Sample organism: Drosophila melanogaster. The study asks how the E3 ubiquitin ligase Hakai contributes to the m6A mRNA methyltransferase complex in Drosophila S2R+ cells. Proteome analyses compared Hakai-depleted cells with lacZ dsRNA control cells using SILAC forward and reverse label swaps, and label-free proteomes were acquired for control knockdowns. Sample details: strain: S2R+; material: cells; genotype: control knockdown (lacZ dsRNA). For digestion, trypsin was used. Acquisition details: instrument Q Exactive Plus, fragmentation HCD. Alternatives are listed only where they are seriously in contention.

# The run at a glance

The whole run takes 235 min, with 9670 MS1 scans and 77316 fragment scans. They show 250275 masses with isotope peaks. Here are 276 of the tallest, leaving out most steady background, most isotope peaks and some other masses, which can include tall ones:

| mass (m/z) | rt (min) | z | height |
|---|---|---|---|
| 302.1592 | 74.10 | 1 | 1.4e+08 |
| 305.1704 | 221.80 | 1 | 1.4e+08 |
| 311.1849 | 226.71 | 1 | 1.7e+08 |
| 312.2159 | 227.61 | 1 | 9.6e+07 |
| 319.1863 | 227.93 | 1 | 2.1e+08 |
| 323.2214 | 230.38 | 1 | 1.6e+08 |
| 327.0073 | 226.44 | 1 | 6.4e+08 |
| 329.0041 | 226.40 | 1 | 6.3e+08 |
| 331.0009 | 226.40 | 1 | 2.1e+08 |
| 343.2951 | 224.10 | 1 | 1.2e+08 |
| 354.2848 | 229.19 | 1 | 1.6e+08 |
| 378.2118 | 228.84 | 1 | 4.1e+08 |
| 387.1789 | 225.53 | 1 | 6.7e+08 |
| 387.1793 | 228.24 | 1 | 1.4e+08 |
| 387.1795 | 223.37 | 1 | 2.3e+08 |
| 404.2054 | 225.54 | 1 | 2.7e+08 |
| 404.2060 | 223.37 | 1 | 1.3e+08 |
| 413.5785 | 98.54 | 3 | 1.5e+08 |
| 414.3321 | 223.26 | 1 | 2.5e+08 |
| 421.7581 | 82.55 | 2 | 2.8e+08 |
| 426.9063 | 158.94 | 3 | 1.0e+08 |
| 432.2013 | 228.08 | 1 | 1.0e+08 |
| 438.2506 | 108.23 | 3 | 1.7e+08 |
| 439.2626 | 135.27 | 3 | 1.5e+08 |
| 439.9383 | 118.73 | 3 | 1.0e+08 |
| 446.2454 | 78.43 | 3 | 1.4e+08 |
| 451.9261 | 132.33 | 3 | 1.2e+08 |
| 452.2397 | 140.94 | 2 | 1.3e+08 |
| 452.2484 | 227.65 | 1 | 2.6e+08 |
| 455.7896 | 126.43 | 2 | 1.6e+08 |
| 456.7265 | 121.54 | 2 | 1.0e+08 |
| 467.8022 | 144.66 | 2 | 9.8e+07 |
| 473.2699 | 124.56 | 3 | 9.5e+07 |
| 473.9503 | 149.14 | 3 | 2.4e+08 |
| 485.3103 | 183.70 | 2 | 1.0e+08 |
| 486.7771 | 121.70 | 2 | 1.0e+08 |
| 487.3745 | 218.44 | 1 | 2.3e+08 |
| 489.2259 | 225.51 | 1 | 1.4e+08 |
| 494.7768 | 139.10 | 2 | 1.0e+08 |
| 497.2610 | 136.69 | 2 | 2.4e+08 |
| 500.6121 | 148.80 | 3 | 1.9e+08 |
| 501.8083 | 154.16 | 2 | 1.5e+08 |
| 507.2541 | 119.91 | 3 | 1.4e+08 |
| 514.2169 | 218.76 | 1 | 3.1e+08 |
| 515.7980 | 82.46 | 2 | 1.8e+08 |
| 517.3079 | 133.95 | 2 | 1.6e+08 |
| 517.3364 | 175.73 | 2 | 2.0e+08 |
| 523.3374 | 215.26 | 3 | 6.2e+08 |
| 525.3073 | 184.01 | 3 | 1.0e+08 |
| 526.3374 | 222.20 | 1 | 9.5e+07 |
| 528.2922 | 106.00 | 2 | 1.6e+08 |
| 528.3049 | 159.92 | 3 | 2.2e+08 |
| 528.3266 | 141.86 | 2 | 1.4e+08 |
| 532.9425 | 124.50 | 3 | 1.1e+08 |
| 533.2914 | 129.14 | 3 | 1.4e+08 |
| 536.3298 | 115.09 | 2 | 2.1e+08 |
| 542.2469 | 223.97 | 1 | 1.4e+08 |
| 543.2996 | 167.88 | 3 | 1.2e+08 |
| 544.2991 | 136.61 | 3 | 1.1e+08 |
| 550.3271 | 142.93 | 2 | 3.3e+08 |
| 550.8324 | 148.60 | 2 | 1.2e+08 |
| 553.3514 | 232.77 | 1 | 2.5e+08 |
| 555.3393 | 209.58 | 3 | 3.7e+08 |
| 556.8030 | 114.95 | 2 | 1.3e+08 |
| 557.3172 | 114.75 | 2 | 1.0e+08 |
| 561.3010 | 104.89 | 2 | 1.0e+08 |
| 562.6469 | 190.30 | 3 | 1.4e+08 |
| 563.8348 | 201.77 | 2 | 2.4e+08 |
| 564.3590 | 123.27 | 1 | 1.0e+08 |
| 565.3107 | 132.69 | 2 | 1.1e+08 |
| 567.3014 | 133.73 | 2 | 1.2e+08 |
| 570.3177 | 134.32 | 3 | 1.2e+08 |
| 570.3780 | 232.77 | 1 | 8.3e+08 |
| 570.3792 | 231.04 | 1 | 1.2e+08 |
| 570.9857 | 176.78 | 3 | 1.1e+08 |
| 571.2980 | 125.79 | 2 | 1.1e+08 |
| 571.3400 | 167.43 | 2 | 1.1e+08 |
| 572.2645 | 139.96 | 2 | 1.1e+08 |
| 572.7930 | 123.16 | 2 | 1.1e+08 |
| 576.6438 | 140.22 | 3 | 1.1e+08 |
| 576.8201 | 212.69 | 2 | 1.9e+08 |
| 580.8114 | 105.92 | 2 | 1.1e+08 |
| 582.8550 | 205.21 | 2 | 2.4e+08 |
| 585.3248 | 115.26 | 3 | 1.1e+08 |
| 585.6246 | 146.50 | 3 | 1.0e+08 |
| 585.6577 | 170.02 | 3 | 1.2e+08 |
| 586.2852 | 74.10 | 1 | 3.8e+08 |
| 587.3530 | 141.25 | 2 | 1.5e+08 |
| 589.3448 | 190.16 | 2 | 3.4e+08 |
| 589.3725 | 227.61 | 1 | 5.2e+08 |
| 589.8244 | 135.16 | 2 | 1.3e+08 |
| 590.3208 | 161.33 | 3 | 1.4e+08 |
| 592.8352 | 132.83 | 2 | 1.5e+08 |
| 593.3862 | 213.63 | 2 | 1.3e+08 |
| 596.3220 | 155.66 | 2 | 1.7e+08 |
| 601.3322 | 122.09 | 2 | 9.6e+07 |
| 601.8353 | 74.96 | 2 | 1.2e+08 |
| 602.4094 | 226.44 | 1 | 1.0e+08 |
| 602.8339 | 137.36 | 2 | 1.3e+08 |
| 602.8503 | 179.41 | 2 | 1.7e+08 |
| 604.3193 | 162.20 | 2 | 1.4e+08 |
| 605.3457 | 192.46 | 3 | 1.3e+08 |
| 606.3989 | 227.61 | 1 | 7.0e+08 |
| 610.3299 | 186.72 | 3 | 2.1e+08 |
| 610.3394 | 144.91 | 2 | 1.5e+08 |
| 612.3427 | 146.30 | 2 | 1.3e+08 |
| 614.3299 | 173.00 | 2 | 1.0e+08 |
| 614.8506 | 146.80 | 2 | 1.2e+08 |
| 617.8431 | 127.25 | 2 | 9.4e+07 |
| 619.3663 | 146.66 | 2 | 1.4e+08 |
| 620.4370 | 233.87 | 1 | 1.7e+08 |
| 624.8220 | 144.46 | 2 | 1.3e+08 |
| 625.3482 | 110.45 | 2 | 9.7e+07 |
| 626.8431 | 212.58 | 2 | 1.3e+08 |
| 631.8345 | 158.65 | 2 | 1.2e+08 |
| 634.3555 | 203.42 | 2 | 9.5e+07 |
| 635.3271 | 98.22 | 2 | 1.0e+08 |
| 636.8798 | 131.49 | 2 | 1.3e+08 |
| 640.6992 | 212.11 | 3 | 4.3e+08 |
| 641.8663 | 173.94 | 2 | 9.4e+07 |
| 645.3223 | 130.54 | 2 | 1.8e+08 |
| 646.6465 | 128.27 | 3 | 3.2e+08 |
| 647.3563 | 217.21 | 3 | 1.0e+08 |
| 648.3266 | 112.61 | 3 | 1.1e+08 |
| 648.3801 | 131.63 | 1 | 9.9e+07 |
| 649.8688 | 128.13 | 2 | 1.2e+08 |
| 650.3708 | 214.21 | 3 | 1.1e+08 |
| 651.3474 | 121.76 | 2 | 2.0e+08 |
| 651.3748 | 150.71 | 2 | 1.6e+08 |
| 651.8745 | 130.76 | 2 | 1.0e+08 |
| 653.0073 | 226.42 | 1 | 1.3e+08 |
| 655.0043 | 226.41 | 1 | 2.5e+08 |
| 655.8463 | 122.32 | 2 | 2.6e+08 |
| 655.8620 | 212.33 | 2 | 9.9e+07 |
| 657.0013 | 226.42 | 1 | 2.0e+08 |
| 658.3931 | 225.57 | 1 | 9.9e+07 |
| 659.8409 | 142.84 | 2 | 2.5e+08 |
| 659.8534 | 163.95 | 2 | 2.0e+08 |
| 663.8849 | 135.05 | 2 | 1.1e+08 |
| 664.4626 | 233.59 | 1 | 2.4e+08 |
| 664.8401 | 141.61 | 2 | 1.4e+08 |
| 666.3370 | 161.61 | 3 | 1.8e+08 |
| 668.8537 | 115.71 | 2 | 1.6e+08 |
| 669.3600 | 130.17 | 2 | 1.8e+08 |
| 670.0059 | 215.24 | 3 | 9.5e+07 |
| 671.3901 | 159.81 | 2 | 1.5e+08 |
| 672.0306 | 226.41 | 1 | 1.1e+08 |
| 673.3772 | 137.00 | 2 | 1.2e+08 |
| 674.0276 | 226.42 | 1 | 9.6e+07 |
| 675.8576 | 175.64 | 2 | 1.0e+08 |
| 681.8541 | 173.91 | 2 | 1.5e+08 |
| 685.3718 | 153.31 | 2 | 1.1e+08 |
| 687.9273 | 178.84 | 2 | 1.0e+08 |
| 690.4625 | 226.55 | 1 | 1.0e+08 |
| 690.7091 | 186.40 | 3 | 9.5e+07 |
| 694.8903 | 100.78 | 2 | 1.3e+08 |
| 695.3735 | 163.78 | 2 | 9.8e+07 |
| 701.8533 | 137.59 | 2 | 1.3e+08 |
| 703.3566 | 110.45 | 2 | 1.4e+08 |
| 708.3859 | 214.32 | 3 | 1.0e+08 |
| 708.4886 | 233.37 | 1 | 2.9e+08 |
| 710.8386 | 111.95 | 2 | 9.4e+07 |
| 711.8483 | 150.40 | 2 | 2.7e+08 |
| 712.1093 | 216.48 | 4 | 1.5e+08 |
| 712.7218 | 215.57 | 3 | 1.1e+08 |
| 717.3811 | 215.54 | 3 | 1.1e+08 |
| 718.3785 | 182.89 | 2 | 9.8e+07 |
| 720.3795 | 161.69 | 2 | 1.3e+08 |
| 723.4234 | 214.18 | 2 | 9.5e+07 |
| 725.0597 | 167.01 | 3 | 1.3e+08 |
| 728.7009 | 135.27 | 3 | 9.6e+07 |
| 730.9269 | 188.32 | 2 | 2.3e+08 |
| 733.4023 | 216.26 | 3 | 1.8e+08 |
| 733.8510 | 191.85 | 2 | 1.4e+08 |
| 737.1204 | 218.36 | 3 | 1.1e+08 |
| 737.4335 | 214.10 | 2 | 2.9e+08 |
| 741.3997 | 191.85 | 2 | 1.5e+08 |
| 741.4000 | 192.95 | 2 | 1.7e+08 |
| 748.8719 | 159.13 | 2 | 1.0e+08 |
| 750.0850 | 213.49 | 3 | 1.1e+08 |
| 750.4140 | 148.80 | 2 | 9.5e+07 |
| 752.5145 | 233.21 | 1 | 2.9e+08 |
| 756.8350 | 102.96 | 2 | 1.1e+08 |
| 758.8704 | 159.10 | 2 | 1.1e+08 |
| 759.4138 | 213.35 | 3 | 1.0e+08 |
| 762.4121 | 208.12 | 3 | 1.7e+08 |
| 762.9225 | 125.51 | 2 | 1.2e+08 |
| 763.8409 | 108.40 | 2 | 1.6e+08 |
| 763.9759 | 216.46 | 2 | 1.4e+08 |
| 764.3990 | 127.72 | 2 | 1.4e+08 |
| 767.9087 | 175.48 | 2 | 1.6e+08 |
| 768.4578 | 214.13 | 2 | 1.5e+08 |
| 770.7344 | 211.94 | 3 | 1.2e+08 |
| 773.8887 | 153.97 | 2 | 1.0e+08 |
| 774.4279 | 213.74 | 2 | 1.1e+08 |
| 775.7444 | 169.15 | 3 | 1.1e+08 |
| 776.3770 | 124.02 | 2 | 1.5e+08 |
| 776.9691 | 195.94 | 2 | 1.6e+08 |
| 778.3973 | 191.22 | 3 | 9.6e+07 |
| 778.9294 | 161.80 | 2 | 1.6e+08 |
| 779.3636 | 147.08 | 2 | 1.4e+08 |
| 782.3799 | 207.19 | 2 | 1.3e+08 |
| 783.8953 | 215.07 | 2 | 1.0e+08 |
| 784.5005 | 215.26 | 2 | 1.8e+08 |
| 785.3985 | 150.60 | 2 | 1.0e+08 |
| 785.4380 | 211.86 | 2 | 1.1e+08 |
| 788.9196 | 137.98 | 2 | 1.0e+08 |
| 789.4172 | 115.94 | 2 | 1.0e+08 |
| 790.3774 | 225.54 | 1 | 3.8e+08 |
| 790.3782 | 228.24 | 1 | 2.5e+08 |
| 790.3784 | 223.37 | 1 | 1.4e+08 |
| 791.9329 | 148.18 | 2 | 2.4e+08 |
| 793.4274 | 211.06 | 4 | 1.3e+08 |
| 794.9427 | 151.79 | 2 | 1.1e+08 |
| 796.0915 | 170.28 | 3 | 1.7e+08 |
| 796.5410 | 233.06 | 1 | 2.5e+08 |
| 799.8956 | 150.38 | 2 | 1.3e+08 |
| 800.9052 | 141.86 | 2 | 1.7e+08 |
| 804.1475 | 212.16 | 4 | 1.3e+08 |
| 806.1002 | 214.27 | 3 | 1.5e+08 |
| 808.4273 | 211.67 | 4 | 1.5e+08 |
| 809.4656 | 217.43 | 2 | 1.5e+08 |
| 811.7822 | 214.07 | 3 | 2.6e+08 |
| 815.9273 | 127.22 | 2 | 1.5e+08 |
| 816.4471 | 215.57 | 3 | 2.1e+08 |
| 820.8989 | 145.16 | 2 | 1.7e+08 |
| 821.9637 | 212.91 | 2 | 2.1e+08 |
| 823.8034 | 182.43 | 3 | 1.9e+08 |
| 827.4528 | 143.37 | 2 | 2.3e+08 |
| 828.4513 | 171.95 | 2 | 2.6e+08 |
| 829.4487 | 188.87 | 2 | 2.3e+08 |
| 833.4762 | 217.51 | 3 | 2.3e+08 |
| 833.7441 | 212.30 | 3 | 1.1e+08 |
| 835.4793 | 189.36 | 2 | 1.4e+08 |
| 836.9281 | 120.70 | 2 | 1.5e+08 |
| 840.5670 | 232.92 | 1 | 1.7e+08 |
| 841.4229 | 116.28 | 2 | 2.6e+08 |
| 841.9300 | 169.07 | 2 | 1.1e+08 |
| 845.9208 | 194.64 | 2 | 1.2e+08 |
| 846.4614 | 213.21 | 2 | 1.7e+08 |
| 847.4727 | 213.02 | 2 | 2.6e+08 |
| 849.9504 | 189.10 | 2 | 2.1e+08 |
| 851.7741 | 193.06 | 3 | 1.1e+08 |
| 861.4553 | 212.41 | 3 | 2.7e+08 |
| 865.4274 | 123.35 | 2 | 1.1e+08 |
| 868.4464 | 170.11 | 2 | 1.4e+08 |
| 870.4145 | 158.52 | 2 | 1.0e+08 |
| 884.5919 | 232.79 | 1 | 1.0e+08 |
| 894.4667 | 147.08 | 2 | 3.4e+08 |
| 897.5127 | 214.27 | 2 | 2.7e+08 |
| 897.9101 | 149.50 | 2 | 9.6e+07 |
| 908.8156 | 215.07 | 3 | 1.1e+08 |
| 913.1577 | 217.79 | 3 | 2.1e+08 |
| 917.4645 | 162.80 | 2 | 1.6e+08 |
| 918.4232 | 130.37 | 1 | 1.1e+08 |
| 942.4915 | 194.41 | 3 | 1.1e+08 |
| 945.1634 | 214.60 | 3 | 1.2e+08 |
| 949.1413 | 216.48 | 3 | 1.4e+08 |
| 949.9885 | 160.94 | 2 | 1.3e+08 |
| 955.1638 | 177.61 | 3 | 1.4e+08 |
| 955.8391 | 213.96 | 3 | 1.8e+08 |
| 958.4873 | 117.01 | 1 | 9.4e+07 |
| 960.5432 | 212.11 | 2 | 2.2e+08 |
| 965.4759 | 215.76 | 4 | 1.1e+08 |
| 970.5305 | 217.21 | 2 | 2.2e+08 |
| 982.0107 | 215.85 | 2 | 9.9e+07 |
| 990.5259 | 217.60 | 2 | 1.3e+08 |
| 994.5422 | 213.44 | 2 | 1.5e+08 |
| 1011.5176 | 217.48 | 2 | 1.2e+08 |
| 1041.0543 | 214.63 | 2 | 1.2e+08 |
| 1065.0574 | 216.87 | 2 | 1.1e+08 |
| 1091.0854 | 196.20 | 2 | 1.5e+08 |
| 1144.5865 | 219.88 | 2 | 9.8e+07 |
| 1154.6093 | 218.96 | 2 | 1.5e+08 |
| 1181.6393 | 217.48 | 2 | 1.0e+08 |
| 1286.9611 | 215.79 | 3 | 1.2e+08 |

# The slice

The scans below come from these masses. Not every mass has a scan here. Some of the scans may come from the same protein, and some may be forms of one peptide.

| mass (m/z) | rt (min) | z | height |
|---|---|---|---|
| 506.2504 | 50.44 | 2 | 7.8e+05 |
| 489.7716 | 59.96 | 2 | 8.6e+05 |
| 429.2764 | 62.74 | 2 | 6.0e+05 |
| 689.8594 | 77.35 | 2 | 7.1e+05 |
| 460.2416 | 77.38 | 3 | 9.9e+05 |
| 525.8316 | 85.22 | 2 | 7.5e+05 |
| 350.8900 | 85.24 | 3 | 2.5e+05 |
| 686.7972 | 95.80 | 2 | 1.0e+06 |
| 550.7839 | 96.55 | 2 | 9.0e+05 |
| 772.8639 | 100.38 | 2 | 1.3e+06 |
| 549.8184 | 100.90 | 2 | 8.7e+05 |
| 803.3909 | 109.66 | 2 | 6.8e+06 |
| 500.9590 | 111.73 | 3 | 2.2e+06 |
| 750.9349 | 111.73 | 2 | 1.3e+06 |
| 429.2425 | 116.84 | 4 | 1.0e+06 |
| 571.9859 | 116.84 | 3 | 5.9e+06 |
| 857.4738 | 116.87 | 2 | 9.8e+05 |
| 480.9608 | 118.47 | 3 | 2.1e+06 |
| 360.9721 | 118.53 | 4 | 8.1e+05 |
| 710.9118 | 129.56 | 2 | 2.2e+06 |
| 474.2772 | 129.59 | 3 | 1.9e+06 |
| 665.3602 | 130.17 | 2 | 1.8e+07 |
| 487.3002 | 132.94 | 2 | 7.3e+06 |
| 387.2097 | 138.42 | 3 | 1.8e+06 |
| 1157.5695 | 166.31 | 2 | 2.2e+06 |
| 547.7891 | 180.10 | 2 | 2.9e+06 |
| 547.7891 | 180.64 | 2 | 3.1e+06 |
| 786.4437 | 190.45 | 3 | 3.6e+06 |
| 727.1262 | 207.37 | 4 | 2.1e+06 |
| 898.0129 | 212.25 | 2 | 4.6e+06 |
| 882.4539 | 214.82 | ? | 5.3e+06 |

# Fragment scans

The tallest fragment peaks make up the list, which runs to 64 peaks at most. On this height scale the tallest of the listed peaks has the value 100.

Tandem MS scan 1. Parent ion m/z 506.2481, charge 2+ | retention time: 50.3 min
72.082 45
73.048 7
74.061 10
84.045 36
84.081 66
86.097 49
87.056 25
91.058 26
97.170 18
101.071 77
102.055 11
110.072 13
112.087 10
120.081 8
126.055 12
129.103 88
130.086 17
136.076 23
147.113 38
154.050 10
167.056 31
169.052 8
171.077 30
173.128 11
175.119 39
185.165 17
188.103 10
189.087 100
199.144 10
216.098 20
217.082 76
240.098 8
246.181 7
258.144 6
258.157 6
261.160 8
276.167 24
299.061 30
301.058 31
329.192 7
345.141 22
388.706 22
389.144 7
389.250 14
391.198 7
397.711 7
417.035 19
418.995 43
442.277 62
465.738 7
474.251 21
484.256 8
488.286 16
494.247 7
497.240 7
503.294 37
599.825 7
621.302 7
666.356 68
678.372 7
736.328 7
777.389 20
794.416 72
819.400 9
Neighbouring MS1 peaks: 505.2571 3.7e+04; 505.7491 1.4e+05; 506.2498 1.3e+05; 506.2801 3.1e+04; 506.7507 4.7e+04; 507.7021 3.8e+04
Possible sequences:
- SEQYNLTR isolated at M+1 0.90
What each peak is:
y1: 175.12
y2: 276.17
y3: 389.25
y4: 503.29
y5: 666.36
y6: 794.42
y6^2+: 397.71
b2: 217.08
b3: 345.14
y2-H2O: 258.16
y6-NH3: 777.39
y6-H2O^2+: 388.71
a2: 189.09
p-NH3^2+: 497.24
int(YNL): 391.20
Imm-T: 74.06
Imm-E-H2O: 84.05
Imm-L/I: 86.10
Imm-N: 87.06
Imm-Q: 101.07
Imm-E: 102.06
Imm-R-NH3: 112.09
Imm-Y: 136.08

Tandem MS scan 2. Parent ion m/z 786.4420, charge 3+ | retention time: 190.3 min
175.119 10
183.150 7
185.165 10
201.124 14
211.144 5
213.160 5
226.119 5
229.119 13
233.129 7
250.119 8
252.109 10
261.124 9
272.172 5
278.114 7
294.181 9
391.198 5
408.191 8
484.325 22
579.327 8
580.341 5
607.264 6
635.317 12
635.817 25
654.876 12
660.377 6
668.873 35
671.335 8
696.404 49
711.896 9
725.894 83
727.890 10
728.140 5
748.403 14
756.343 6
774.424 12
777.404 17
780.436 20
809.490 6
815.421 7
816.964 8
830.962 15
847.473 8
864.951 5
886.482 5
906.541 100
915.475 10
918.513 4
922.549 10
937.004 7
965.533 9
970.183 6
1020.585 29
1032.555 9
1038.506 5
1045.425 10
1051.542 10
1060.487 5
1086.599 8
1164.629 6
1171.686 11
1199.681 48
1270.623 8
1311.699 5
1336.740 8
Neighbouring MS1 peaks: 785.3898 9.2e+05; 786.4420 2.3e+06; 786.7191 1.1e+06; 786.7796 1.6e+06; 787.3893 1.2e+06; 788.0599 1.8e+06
Possible sequences:
- NYILRPELSLHNPLPDVLPR isolated at M+1 0.99
What each peak is:
y1: 175.12
y2: 272.17
y4: 484.33
y6: 696.40
y7: 809.49
y8: 906.54
y9: 1020.59
y10^2+: 579.33
b2: 278.11
b3: 391.20
b5: 660.38
b7: 886.48
b9: 1086.60
b10: 1199.68
b11: 1336.74
b11^2+: 668.87
b12^2+: 725.89
b13^2+: 774.42
b14^2+: 830.96
b16^2+: 937.00
y16-NH3^2+: 918.51
a2: 250.12
a10: 1171.69
p-NH3^3+: 780.44
int(PL-CO): 183.15
int(VL-CO): 185.17
int(LS): 201.12
int(PL): 211.14
int(VL): 213.16
int(HN): 252.11

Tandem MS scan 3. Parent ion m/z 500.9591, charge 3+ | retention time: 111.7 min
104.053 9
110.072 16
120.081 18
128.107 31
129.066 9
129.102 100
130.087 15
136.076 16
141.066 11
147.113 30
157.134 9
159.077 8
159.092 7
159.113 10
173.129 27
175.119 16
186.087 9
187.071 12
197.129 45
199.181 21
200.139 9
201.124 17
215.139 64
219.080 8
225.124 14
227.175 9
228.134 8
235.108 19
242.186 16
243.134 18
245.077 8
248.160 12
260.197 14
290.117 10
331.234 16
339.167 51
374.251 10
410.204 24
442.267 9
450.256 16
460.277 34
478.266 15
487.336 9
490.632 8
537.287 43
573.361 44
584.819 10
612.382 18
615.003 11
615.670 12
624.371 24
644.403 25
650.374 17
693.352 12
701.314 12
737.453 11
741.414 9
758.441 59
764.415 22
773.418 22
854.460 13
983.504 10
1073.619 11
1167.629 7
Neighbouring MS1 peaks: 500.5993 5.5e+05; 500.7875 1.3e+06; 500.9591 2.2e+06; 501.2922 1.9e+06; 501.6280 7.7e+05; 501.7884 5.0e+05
Possible sequences:
- ADLKPVLNISTTTK 0.99
What each peak is:
y1: 147.11
y2: 248.16
y4: 450.26
y5: 537.29
y6: 650.37
y7: 764.42
y10: 1073.62
b2: 187.07
b6: 624.37
b7: 737.45
y1-H2O: 129.10
y1-NH3: 130.09
a2: 159.08

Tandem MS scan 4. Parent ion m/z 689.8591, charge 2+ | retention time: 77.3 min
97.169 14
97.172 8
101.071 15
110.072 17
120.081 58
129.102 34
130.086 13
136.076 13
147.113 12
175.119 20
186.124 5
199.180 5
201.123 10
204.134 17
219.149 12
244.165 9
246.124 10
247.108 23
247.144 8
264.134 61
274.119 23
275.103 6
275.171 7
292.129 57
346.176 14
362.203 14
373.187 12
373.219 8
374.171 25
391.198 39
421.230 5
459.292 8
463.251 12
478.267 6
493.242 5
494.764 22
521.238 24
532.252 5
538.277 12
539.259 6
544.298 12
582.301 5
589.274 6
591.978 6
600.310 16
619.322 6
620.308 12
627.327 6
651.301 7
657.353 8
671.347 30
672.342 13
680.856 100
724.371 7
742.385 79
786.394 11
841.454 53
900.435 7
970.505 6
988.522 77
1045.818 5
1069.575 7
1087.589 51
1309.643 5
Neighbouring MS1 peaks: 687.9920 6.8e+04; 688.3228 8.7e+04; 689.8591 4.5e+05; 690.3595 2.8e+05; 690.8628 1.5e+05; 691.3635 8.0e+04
Possible sequences:
- QYVFVAAHTSAGK 0.99
What each peak is:
y1: 147.11
y2: 204.13
y3: 275.17
y4: 362.20
y5: 463.25
y6: 600.31
y7: 671.35
y8: 742.39
y9: 841.45
y9^2+: 421.23
y10: 988.52
y10^2+: 494.76
y11: 1087.59
y11^2+: 544.30
b2: 292.13
b3: 391.20
y1-H2O: 129.10
y1-NH3: 130.09
y2-H2O: 186.12
y6-H2O: 582.30
y8-H2O: 724.37
y10-H2O: 970.51
y11-H2O: 1069.58
b2-H2O: 274.12
b2-NH3: 275.10
b3-H2O: 373.19
b3-NH3: 374.17
b4-NH3: 521.24
b5-H2O: 619.32
b5-NH3: 620.31
a1: 101.07
a2: 264.13
p-H2O^2+: 680.86
int(VF-CO): 219.15
int(VF): 247.14
Imm-H: 110.07
Imm-F: 120.08
Imm-Y: 136.08

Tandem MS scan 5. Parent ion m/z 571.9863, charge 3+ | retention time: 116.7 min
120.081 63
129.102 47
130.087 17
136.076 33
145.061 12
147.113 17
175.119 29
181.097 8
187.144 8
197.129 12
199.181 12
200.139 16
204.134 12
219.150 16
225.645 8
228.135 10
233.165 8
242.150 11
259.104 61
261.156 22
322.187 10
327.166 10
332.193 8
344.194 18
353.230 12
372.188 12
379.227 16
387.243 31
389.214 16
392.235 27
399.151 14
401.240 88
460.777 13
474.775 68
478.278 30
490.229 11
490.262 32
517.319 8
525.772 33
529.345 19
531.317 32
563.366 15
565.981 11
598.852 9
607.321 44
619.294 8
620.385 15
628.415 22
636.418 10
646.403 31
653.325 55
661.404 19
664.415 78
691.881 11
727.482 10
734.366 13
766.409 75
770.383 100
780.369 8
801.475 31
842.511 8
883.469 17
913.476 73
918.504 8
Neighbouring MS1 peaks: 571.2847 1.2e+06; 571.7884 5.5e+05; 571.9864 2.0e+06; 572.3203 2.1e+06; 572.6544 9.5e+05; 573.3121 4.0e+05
Possible sequences:
- RPVPLTHFLYTGAGGK 0.99
What each peak is:
y1: 147.11
y2: 204.13
y3: 261.16
y4: 332.19
y5: 389.21
y6: 490.26
y7: 653.33
y7^2+: 327.17
y8: 766.41
y9: 913.48
y10^2+: 525.77
b3: 353.23
b4^2+: 225.65
b5: 563.37
b6: 664.42
b7: 801.48
b7^2+: 401.24
b8^2+: 474.78
b9^2+: 531.32
b12^2+: 691.88
y1-H2O: 129.10
y1-NH3: 130.09
y5-NH3: 372.19
b6-H2O: 646.40
b7-H2O^2+: 392.24
a6: 636.42
p-H2O^3+: 565.98
int(PV): 197.13
Imm-F: 120.08
Imm-Y: 136.08

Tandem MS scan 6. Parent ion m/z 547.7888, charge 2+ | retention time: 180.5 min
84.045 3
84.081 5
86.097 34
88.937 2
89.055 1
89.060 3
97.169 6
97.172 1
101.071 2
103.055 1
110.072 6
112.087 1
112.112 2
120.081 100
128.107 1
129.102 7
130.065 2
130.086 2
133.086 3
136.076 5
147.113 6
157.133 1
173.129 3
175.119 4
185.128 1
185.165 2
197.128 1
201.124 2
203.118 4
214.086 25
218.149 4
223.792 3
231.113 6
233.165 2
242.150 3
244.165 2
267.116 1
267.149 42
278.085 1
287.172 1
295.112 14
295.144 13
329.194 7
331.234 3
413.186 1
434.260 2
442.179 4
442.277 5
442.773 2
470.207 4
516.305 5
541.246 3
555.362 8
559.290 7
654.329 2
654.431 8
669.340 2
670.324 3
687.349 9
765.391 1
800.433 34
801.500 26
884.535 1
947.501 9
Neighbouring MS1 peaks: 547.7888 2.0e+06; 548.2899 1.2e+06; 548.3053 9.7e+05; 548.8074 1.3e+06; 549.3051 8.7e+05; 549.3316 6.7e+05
Possible sequences:
- FFLQC(nem)LAK 0.99
What each peak is:
y1: 147.11
y2: 218.15
y3: 331.23
y4: 559.29
y5: 687.35
y6: 800.43
y7: 947.50
b2: 295.14
y1-H2O: 129.10
y1-NH3: 130.09
y2-NH3: 201.12
y5-NH3: 670.32
a2: 267.15
int(LA-CO): 157.13
int(LA): 185.13
int(LQ): 242.15
int(C(nem)LA): 413.19
int(LQC(nem)): 470.21
Imm-Q-NH3: 84.05
Imm-K-NH3: 84.08
Imm-L/I: 86.10
Imm-Q: 101.07
Imm-F: 120.08
Likely co-fragmented peptide: FM(ox)FVLLGPR (2+), giving y1 175.12, b2 295.11, y3 329.19, b3 442.18, y4 442.28, b4 541.25, y5 555.36, b5 654.33, y6 654.43, y7 801.50

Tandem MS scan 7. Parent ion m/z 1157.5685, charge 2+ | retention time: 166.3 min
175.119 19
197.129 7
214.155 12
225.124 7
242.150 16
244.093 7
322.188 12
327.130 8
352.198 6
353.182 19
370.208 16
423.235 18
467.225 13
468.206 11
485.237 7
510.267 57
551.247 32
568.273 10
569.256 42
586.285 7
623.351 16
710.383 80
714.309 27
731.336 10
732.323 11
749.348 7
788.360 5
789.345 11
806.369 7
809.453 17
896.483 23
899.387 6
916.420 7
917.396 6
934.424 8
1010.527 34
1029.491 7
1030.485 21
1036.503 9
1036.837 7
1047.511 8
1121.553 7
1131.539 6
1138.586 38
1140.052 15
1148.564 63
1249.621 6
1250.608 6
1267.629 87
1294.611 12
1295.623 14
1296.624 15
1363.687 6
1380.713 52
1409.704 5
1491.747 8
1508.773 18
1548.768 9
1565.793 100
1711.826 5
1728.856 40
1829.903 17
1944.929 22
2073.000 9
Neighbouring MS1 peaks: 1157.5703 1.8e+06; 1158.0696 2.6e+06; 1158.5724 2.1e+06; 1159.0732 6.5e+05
Possible sequences:
- QLQDTYGQIEQNSVSLSTFR 0.99
What each peak is:
y1: 175.12
y2: 322.19
y3: 423.24
y4: 510.27
y5: 623.35
y6: 710.38
y7: 809.45
y8: 896.48
y9: 1010.53
y10: 1138.59
y11: 1267.63
y12: 1380.71
y13: 1508.77
y14: 1565.79
y15: 1728.86
y16: 1829.90
y17: 1944.93
y18: 2073.00
b2: 242.15
b3: 370.21
b4: 485.24
b5: 586.29
b6: 749.35
b7: 806.37
b8: 934.42
b9: 1047.51
y10-NH3: 1121.55
y11-H2O: 1249.62
y11-NH3: 1250.61
y12-NH3: 1363.69
y13-NH3: 1491.75
y14-NH3: 1548.77
y15-NH3: 1711.83
b2-NH3: 225.12
b3-H2O: 352.20
b3-NH3: 353.18
b4-H2O: 467.23
b4-NH3: 468.21
b5-H2O: 568.27
b5-NH3: 569.26
b6-H2O: 731.34
b6-NH3: 732.32
b7-H2O: 788.36
b7-NH3: 789.35
b8-H2O: 916.42
b8-NH3: 917.40
b9-NH3: 1030.49
a2: 214.16
p-H2O^2+: 1148.56
int(QD): 244.09

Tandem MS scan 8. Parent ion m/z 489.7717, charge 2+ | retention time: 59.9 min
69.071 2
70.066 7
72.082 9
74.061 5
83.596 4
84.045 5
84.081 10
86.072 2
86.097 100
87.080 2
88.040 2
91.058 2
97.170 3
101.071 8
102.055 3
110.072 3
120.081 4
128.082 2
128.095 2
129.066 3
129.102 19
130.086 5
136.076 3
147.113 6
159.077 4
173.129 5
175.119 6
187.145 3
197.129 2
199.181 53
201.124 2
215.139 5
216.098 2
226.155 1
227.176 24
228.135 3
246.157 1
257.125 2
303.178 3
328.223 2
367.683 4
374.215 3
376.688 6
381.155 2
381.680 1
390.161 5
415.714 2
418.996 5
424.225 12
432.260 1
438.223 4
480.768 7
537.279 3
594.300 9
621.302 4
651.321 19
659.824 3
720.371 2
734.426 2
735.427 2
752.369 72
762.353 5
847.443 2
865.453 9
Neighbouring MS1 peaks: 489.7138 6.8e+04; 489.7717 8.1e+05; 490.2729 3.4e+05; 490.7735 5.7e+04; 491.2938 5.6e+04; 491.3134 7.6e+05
Possible sequences:
- ILTGGYQAR 0.99
What each peak is:
y1: 175.12
y2: 246.16
y3: 374.22
y4: 537.28
y5: 594.30
y6: 651.32
y7: 752.37
y7^2+: 376.69
y8: 865.45
b2: 227.18
b3: 328.22
y7-H2O^2+: 367.68
y8-H2O: 847.44
y8-H2O^2+: 424.23
a2: 199.18
p-H2O^2+: 480.77
int(TG): 159.08
int(LT-CO): 187.15
int(LT-H2O): 197.13
int(LT): 215.14
int(TGG): 216.10
Imm-T: 74.06
Imm-Q-NH3: 84.05
Imm-L/I: 86.10
Imm-Q: 101.07
Imm-Y: 136.08

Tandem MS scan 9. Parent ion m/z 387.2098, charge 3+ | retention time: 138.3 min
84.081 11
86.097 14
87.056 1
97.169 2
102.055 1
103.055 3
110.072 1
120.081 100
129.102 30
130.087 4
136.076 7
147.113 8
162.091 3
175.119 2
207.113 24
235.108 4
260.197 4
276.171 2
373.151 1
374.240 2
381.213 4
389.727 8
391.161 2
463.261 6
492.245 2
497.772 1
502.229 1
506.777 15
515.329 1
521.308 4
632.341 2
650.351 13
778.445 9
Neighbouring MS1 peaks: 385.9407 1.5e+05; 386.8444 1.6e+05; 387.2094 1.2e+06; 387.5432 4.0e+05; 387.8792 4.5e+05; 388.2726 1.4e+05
Possible sequences:
- FSFKEFNLK 0.99
What each peak is:
y1: 147.11
y2: 260.20
y3: 374.24
y4: 521.31
y5: 650.35
y6: 778.45
y6^2+: 389.73
y7^2+: 463.26
y8^2+: 506.78
b2: 235.11
y1-H2O: 129.10
y1-NH3: 130.09
y5-H2O: 632.34
y8-H2O^2+: 497.77
a2: 207.11
int(FK): 276.17
int(EFN-H2O): 373.15
int(EFN): 391.16
int(SFKE): 492.25
Imm-K-NH3: 84.08
Imm-L/I: 86.10
Imm-N: 87.06
Imm-E: 102.06
Imm-F: 120.08

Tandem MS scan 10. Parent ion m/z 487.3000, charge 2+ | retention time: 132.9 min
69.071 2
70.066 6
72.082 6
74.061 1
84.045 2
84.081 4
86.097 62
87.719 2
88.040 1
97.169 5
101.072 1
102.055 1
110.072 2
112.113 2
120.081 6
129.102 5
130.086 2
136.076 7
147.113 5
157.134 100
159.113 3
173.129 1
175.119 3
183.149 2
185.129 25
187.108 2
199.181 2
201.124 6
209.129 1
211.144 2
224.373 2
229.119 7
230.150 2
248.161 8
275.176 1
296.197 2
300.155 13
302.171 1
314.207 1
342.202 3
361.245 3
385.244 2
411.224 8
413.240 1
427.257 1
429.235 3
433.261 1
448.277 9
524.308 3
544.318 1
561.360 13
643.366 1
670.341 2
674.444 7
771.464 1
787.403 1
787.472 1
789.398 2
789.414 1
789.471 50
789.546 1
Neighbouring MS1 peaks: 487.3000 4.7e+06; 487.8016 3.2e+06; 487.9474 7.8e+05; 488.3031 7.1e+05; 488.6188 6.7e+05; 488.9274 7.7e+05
Possible sequences:
- AIDIISITK 0.99
What each peak is:
y1: 147.11
y2: 248.16
y3: 361.25
y4: 448.28
y5: 561.36
y6: 674.44
y7: 789.47
b2: 185.13
b3: 300.16
b4: 413.24
y1-H2O: 129.10
y1-NH3: 130.09
y2-H2O: 230.15
y7-H2O: 771.46
a2: 157.13
a4: 385.24
int(IS-CO): 173.13
int(IS): 201.12
int(ID): 229.12
int(IIS-H2O): 296.20
int(SIT): 302.17
int(IIS): 314.21
int(IDI): 342.20
int(DIIS): 429.24
Imm-T: 74.06
Imm-K-NH3: 84.08
Imm-L/I: 86.10
Imm-D: 88.04

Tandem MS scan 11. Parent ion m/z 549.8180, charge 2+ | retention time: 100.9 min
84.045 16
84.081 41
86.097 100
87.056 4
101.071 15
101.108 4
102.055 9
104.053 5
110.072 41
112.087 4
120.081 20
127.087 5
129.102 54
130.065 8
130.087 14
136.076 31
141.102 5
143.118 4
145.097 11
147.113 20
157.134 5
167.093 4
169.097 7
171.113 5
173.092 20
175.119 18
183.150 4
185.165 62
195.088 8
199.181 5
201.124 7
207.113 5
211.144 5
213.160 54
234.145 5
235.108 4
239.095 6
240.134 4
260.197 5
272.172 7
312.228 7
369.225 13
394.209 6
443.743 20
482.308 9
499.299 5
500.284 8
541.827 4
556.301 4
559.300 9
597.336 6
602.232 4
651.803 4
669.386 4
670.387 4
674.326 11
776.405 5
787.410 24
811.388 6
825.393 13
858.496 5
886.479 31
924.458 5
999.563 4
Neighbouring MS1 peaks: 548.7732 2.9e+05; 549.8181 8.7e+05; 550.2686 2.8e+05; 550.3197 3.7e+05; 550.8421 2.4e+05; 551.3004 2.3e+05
Possible sequences:
- VLVLDHQFK 0.99
What each peak is:
y1: 147.11
y4: 559.30
y5: 674.33
y6: 787.41
y6^2+: 394.21
y7: 886.48
y7^2+: 443.74
y8: 999.56
y8^2+: 500.28
b2: 213.16
b3: 312.23
y1-H2O: 129.10
y1-NH3: 130.09
a2: 185.17
Imm-Q-NH3: 84.05
Imm-K-NH3: 84.08
Imm-L/I: 86.10
Imm-Q: 101.07
Imm-K: 101.11
Imm-H: 110.07
Imm-F: 120.08

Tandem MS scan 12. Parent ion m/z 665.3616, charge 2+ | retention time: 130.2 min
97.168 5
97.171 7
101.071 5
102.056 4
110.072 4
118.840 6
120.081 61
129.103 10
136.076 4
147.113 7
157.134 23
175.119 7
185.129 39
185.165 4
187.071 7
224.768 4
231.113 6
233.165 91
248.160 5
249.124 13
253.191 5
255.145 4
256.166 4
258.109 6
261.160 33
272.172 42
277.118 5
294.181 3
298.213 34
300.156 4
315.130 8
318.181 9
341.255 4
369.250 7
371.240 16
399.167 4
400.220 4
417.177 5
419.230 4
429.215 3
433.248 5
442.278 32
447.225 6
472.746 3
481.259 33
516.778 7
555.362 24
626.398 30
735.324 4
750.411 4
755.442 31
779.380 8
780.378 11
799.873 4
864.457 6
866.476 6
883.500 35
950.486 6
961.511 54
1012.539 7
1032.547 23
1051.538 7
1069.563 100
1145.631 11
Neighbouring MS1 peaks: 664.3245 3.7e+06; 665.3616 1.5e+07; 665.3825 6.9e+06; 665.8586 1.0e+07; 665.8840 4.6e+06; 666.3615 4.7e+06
Possible sequences:
- FLGEQEAIAVPR 0.99
What each peak is:
y1: 175.12
y2: 272.17
y3: 371.24
y4: 442.28
y5: 555.36
y6: 626.40
y7: 755.44
y8: 883.50
y9: 1012.54
y10: 1069.56
b2: 261.16
b3: 318.18
b4: 447.23
y2-NH3: 255.15
y8-NH3: 866.48
y8-H2O^2+: 433.25
b4-H2O: 429.22
a2: 233.17
a4: 419.23
int(AI-CO): 157.13
int(AI): 185.13
int(GE): 187.07
int(AIA): 256.17
int(EQ): 258.11
int(LGE): 300.16
int(GEQ): 315.13
Imm-Q: 101.07
Imm-E: 102.06
Imm-F: 120.08

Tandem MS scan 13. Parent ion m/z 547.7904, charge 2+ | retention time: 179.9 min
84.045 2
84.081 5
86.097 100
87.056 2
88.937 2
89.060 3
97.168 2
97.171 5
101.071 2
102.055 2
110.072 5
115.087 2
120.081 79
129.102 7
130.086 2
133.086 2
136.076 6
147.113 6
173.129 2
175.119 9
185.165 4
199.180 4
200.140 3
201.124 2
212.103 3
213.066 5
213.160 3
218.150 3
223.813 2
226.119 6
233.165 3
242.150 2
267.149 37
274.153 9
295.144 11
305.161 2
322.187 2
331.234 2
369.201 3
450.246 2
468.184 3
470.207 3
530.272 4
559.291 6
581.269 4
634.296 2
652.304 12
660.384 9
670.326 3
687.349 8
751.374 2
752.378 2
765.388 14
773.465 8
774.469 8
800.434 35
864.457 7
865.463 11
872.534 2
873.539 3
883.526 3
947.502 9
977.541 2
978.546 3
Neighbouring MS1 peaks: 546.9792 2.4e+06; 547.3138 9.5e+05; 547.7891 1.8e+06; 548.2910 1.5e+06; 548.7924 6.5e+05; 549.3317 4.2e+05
The same precursor as scan 6. Recurring here: that scan's b2, y1, y2, y3, y4, y5, y6 and y7.
Possible sequences:
- FFLQC(nem)LAK 0.99
What each peak is:
y1: 147.11
y2: 218.15
y3: 331.23
y4: 559.29
y5: 687.35
y6: 800.43
y7: 947.50
b2: 295.14
y1-H2O: 129.10
y1-NH3: 130.09
y2-H2O: 200.14
y2-NH3: 201.12
y5-NH3: 670.33
a2: 267.15
int(LQ): 242.15
int(LQC(nem)): 470.21
Imm-Q-NH3: 84.05
Imm-K-NH3: 84.08
Imm-L/I: 86.10
Imm-Q: 101.07
Imm-F: 120.08
Likely co-fragmented peptide: SQHDLAIVIIPQFR (3+), giving y1 175.12, y2 322.19, y3 450.25, b4 468.18, b5 581.27, b6 652.30, y5 660.38, b7 765.39, y6 773.47, b8 864.46, y7 872.53, b9 977.54

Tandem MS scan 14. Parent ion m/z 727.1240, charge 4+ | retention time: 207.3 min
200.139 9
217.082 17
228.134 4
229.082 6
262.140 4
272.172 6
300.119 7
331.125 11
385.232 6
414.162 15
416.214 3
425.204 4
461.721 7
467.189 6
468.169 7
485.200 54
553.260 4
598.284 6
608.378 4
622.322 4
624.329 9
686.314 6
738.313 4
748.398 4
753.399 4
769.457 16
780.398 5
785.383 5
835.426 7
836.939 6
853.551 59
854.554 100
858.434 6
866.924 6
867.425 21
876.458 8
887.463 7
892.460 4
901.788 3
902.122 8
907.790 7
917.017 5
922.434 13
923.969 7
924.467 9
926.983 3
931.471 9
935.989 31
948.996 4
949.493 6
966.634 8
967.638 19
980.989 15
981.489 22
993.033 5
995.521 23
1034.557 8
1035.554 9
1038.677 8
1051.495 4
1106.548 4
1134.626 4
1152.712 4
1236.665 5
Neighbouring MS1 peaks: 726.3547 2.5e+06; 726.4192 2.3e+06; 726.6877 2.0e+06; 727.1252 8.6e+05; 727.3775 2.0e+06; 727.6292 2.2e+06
Possible sequences:
- LAEDKFAM(ox)LPTLGEHLQPLVNFYDK 0.99
What each peak is:
y2: 262.14
y3: 425.20
y5: 686.31
y6: 785.38
y8: 995.52
y10: 1236.67
y13^2+: 780.40
y14^2+: 836.94
y15^2+: 887.46
y16^2+: 935.99
y16^3+: 624.33
y23^3+: 907.79
y24^3+: 931.47
b8: 922.43
b8^2+: 461.72
y9-NH3: 1106.55
y16-H2O^2+: 926.98
b8-CH4SO: 858.43

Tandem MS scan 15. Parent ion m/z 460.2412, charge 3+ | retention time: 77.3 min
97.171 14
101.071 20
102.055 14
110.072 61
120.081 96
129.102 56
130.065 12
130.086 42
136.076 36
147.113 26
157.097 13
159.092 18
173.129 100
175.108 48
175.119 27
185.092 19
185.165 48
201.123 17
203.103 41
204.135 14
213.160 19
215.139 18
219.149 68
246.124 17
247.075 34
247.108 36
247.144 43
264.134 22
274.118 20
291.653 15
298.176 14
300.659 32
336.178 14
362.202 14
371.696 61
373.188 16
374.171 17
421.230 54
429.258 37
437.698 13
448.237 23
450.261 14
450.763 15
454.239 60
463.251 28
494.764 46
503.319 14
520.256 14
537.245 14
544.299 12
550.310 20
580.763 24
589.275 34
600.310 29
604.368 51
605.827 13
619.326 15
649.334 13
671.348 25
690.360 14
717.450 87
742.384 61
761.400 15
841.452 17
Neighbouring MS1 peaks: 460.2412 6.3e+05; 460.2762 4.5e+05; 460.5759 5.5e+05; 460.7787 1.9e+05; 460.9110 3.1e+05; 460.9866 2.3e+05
Same neutral mass as scan 4, at another charge and at about the same time. The peaks in common include that scan's y5, y6, y7, y8, y9, y9^2+, y10^2+ and y11^2+.
Possible sequences:
- QYVFVAAHTSAGK 0.99
What each peak is:
y1: 147.11
y2: 204.14
y4: 362.20
y5: 463.25
y6: 600.31
y6^2+: 300.66
y7: 671.35
y7^2+: 336.18
y8: 742.38
y8^2+: 371.70
y9: 841.45
y9^2+: 421.23
y10^2+: 494.76
y11^2+: 544.30
y1-H2O: 129.10
y1-NH3: 130.09
y6-H2O^2+: 291.65
b2-H2O: 274.12
b3-H2O: 373.19
b3-NH3: 374.17
b4-H2O: 520.26
b5-H2O: 619.33
b6-H2O: 690.36
b7-H2O: 761.40
a1: 101.07
a2: 264.13
p-H2O^3+: 454.24
int(VF-CO): 219.15
int(VF): 247.14
Imm-H: 110.07
Imm-F: 120.08
Imm-Y: 136.08

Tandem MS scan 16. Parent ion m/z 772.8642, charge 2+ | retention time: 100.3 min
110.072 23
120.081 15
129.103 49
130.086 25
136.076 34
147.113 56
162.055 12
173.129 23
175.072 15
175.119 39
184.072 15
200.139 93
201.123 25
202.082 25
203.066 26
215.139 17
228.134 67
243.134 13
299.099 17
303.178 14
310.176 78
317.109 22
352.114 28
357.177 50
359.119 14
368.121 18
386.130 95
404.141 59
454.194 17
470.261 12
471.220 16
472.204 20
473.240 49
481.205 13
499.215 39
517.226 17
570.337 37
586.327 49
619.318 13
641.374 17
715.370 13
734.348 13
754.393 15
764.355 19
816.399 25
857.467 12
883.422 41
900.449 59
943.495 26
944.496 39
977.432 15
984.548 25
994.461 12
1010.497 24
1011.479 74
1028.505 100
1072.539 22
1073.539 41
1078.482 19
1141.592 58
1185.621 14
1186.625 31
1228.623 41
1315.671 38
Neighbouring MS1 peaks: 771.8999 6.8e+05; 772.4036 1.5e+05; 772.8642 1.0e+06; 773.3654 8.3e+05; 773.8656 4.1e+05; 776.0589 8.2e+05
Possible sequences:
- DSNSLQQGELYYK 0.99
What each peak is:
y1: 147.11
y2: 310.18
y3: 473.24
y4: 586.33
y5: 715.37
y7: 900.45
y8: 1028.51
y9: 1141.59
y10: 1228.62
b2: 203.07
b3: 317.11
b4: 404.14
b5: 517.23
y1-H2O: 129.10
y1-NH3: 130.09
y7-NH3: 883.42
y8-H2O: 1010.50
y8-NH3: 1011.48
b3-H2O: 299.10
b4-H2O: 386.13
b5-H2O: 499.22
a2: 175.07
p-NH3^2+: 764.36
int(SL-CO): 173.13
int(SN-H2O): 184.07
int(SL): 201.12
int(SN): 202.08
int(EL-CO): 215.14
int(EL): 243.13
Imm-Y: 136.08
Likely co-fragmented peptide: NIELESNTAGPIQR (2+), giving y1 175.12, b2 228.13, y2 303.18, b3 357.18, b4 470.26, y5 570.34, y6 641.37, y9 943.50, y10 1072.54, y11 1185.62

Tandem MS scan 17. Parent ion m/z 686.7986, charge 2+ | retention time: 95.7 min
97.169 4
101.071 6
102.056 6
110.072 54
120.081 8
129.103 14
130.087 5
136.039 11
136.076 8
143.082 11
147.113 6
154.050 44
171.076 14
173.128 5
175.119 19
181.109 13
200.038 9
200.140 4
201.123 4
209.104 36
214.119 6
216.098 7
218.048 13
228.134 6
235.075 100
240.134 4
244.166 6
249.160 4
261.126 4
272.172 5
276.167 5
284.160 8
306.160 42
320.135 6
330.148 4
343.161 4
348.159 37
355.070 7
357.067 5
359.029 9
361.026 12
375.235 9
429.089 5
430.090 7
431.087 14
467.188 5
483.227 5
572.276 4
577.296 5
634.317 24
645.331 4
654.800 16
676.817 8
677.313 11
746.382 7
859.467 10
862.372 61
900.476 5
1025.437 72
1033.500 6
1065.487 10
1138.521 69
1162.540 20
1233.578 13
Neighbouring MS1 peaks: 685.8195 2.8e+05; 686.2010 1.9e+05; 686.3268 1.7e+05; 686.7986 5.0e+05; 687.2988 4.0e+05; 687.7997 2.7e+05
Possible sequences:
- SM(ox)LYC(nem)GSDVTR 0.99
What each peak is:
y1: 175.12
y2: 276.17
y3: 375.24
y5: 577.30
y6: 634.32
y7: 862.37
y8: 1025.44
y9: 1138.52
b2: 235.08
b3: 348.16
b2-CH4SO: 171.08
b3-CH4SO: 284.16
b3-H2O: 330.15
p-CH4SO^2+: 654.80
int(VT-CO): 173.13
int(VT): 201.12
int(M(ox)L): 261.13
Imm-Y: 136.08

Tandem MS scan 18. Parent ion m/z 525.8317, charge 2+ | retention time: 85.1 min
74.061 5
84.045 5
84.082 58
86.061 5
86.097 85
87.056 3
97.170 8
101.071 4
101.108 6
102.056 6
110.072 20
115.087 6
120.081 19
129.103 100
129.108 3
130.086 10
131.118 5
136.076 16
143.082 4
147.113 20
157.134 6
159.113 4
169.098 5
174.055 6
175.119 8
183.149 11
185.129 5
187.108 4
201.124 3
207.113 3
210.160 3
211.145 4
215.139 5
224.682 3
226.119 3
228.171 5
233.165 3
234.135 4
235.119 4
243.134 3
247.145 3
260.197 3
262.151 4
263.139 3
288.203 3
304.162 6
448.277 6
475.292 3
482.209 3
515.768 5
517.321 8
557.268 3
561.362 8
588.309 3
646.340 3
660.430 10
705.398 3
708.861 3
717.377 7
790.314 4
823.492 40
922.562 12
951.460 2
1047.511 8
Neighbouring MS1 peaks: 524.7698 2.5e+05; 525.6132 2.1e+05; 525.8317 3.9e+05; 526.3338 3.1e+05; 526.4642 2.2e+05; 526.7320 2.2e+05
Possible sequences:
- KVYVISTLK 0.99
What each peak is:
y1: 147.11
y2: 260.20
y4: 448.28
y5: 561.36
y6: 660.43
y7: 823.49
y8: 922.56
b2: 228.17
y1-H2O: 129.10
y1-NH3: 130.09
b2-H2O: 210.16
b2-NH3: 211.15
a1: 101.11
p-NH3^2+: 517.32
int(VYVI): 475.29
Imm-T: 74.06
Imm-K-NH3: 84.08
Imm-L/I: 86.10
Imm-Y: 136.08

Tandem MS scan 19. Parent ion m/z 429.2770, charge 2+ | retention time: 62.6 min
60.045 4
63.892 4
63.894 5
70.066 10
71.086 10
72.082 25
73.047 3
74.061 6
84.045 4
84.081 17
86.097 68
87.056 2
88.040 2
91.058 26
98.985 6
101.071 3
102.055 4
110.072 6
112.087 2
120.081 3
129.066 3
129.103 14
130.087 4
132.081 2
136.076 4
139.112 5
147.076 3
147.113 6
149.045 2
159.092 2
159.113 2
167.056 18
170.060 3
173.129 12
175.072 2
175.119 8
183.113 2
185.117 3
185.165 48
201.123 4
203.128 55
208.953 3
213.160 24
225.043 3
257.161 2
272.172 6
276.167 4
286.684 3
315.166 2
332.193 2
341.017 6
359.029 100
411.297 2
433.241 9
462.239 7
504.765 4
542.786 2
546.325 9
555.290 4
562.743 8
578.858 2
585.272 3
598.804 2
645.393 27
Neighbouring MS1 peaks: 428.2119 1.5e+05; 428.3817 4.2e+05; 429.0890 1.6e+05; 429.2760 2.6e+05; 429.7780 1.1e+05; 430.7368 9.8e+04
Possible sequences:
- VIVITQGK 0.99
What each peak is:
y1: 147.11
y3: 332.19
y4: 433.24
y5: 546.33
y6: 645.39
b2: 213.16
y1-H2O: 129.10
y1-NH3: 130.09
y3-NH3: 315.17
a2: 185.17
Imm-V: 72.08
Imm-T: 74.06
Imm-Q-NH3: 84.05
Imm-K-NH3: 84.08
Imm-L/I: 86.10
Imm-Q: 101.07

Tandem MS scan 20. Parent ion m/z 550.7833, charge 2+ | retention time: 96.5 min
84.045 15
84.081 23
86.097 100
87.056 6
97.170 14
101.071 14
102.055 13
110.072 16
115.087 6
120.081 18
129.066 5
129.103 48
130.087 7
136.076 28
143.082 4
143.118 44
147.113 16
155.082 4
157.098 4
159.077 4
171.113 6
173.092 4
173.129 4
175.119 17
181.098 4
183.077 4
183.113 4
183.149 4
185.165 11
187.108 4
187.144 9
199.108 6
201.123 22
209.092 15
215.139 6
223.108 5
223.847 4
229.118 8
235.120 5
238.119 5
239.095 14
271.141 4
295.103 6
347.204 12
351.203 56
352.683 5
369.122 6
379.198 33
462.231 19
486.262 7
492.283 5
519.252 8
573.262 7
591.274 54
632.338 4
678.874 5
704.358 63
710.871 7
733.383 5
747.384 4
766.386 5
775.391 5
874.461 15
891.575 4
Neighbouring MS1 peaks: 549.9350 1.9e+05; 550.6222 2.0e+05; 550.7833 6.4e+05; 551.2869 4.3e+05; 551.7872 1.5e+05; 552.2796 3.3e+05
Possible sequences:
- EPGLLEDATR 0.99
What each peak is:
y1: 175.12
y3: 347.20
y4: 462.23
y5: 591.27
y6: 704.36
y6^2+: 352.68
y8: 874.46
y9^2+: 486.26
y5-H2O: 573.26
b2-H2O: 209.09
b4-H2O: 379.20
b5-H2O: 492.28
a1: 102.06
a2: 199.11
int(GL-CO): 143.12
int(PG): 155.08
int(GL): 171.11
int(AT): 173.09
Imm-E-H2O: 84.05
Imm-L/I: 86.10

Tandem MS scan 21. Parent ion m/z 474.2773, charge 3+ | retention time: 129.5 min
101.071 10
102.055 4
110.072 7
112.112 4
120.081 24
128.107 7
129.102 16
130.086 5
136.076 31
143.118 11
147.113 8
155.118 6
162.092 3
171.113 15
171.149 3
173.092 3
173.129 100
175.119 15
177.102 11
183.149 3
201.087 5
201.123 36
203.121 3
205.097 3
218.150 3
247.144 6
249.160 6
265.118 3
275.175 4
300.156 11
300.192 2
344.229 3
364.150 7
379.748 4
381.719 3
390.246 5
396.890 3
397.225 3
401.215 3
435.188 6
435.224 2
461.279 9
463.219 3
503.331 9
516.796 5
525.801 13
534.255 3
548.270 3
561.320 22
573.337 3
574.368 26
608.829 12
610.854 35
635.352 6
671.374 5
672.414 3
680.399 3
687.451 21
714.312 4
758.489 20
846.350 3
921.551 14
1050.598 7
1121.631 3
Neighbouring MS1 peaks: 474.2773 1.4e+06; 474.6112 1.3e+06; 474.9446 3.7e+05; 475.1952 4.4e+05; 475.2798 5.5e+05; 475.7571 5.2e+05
Possible sequences:
- TVVAEYAIALSKR 0.99
What each peak is:
y1: 175.12
y3: 390.25
y4: 503.33
y5: 574.37
y6: 687.45
y6^2+: 344.23
y7: 758.49
y7^2+: 379.75
y8: 921.55
y8^2+: 461.28
y9: 1050.60
y9^2+: 525.80
y10: 1121.63
y10^2+: 561.32
y11^2+: 610.85
b2: 201.12
b3: 300.19
y9-H2O^2+: 516.80
a2: 173.13
int(VA-CO): 143.12
int(VA): 171.11
int(AE-CO): 173.09
int(AE): 201.09
int(VAE): 300.16
int(AEY): 364.15
int(AEYA): 435.19
int(VAEY): 463.22
Imm-E: 102.06
Imm-Y: 136.08

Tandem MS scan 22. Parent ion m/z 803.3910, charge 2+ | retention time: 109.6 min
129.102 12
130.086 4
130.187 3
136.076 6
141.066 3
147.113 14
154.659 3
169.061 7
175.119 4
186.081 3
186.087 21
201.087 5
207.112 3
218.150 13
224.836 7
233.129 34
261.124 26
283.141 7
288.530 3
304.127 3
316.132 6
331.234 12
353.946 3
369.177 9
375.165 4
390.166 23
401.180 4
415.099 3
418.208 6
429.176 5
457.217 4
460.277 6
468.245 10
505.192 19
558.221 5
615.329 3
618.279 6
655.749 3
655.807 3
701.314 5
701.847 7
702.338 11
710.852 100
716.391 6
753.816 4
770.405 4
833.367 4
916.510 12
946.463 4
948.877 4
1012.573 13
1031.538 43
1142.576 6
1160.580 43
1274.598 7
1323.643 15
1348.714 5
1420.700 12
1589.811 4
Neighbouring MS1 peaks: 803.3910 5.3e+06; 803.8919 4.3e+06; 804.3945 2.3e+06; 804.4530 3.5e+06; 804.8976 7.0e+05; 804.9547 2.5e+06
Possible sequences:
- ANPYEDISQQELAK 0.99
What each peak is:
y1: 147.11
y2: 218.15
y3: 331.23
y4: 460.28
y6: 716.39
y8: 916.51
y9: 1031.54
y10: 1160.58
y11: 1323.64
y12: 1420.70
y12^2+: 710.85
b2: 186.09
b3: 283.14
y1-H2O: 129.10
y1-NH3: 130.09
y10-H2O: 1142.58
y12-H2O^2+: 701.85
y12-NH3^2+: 702.34
b2-NH3: 169.06
b4-NH3: 429.18
b5-NH3: 558.22
int(PY-CO): 233.13
int(PY): 261.12
int(NPY): 375.17
int(PYE): 390.17
int(PYED): 505.19
int(PYEDI): 618.28
Imm-Y: 136.08

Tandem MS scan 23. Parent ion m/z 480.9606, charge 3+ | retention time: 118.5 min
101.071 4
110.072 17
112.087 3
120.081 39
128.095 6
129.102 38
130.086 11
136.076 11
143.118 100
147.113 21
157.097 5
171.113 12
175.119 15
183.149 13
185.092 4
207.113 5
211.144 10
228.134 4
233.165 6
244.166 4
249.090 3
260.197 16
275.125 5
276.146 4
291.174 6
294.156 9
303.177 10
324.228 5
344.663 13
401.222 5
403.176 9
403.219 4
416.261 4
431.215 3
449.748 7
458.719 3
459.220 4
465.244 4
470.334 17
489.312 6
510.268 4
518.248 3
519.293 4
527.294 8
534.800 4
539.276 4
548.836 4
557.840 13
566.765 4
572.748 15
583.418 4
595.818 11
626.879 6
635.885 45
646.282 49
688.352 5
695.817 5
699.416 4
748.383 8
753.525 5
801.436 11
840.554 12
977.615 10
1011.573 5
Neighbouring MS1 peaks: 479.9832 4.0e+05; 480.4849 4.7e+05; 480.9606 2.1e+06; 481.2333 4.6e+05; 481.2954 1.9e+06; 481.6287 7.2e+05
Possible sequences:
- GIGVHHSGILPILK 0.98
What each peak is:
y1: 147.11
y2: 260.20
y4: 470.33
y5: 583.42
y7: 753.53
y8: 840.55
y9: 977.62
y9^2+: 489.31
y10^2+: 557.84
y12^2+: 635.89
b2: 171.11
b3: 228.13
b7: 688.35
b11^2+: 534.80
y1-H2O: 129.10
y1-NH3: 130.09
y10-H2O^2+: 548.84
y12-H2O^2+: 626.88
a2: 143.12
int(GV): 157.10
int(LP-CO): 183.15
int(LP): 211.14
int(HH): 275.13
int(GVH): 294.16
int(ILP): 324.23
int(GVHH): 431.22
Imm-H: 110.07

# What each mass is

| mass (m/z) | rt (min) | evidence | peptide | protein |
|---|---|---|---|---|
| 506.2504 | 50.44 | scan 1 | SEQYNLTR isolated at M+1 | - |
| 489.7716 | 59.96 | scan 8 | ILTGGYQAR | Cdc5 |
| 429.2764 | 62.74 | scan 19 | VIVITQGK | tst |
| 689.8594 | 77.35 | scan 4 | QYVFVAAHTSAGK | tst |
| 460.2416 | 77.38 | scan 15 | QYVFVAAHTSAGK | tst |
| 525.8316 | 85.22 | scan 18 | KVYVISTLK | tst |
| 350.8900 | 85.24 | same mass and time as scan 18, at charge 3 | KVYVISTLK | tst |
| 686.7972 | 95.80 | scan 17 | SM(ox)LYC(nem)GSDVTR | tst |
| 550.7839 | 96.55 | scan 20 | EPGLLEDATR | tst |
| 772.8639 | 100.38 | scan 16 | DSNSLQQGELYYK | tst |
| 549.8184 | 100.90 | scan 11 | VLVLDHQFK | tst |
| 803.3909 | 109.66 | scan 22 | ANPYEDISQQELAK | Cdc5 |
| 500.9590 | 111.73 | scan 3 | ADLKPVLNISTTTK | tst |
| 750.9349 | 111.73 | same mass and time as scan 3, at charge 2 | ADLKPVLNISTTTK | tst |
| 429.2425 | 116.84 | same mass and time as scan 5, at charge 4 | RPVPLTHFLYTGAGGK | tst |
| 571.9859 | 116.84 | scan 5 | RPVPLTHFLYTGAGGK | tst |
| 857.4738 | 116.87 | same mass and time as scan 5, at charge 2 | RPVPLTHFLYTGAGGK | tst |
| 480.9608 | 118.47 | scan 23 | GIGVHHSGILPILK | tst |
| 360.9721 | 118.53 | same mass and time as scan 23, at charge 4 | GIGVHHSGILPILK | tst |
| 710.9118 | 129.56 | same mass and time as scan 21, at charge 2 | TVVAEYAIALSKR | tst |
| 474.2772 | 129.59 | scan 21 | TVVAEYAIALSKR | tst |
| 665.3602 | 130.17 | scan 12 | FLGEQEAIAVPR | Cdc5 |
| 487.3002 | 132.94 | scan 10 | AIDIISITK | tst |
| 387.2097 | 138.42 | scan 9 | FSFKEFNLK | tst |
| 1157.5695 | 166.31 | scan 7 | QLQDTYGQIEQNSVSLSTFR | Cdc5 |
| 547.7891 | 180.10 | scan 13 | FFLQC(nem)LAK | tst |
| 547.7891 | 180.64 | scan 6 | FFLQC(nem)LAK | tst |
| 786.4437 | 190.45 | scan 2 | NYILRPELSLHNPLPDVLPR isolated at M+1 | tst |
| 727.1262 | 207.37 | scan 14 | LAEDKFAM(ox)LPTLGEHLQPLVNFYDK | tst |
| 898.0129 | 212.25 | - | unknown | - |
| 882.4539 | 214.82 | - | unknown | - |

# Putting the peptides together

- Scans 2, 3, 4, 5, 6, 9, 10, 11, 13, 14, 15, 16, 17, 18, 19, 20, 21 and 23: 16 peptides of Putative helicase Ski2 (tst, Q9BI21). These scans cover residues 15-34, 87-96, 216-229, 278-303, 357-367, 426-450, 553-560, 581-594, 718-726, 738-762, 792-799, 822-830, 833-845 and 871-879 of its 1197 residues.
- Scans 7, 8, 12 and 22: 4 peptides of Cell division cycle 5, isoform A (Cdc5, Q9W0R0). These scans cover residues 611-624, 712-720 and 727-758 of its 814 residues.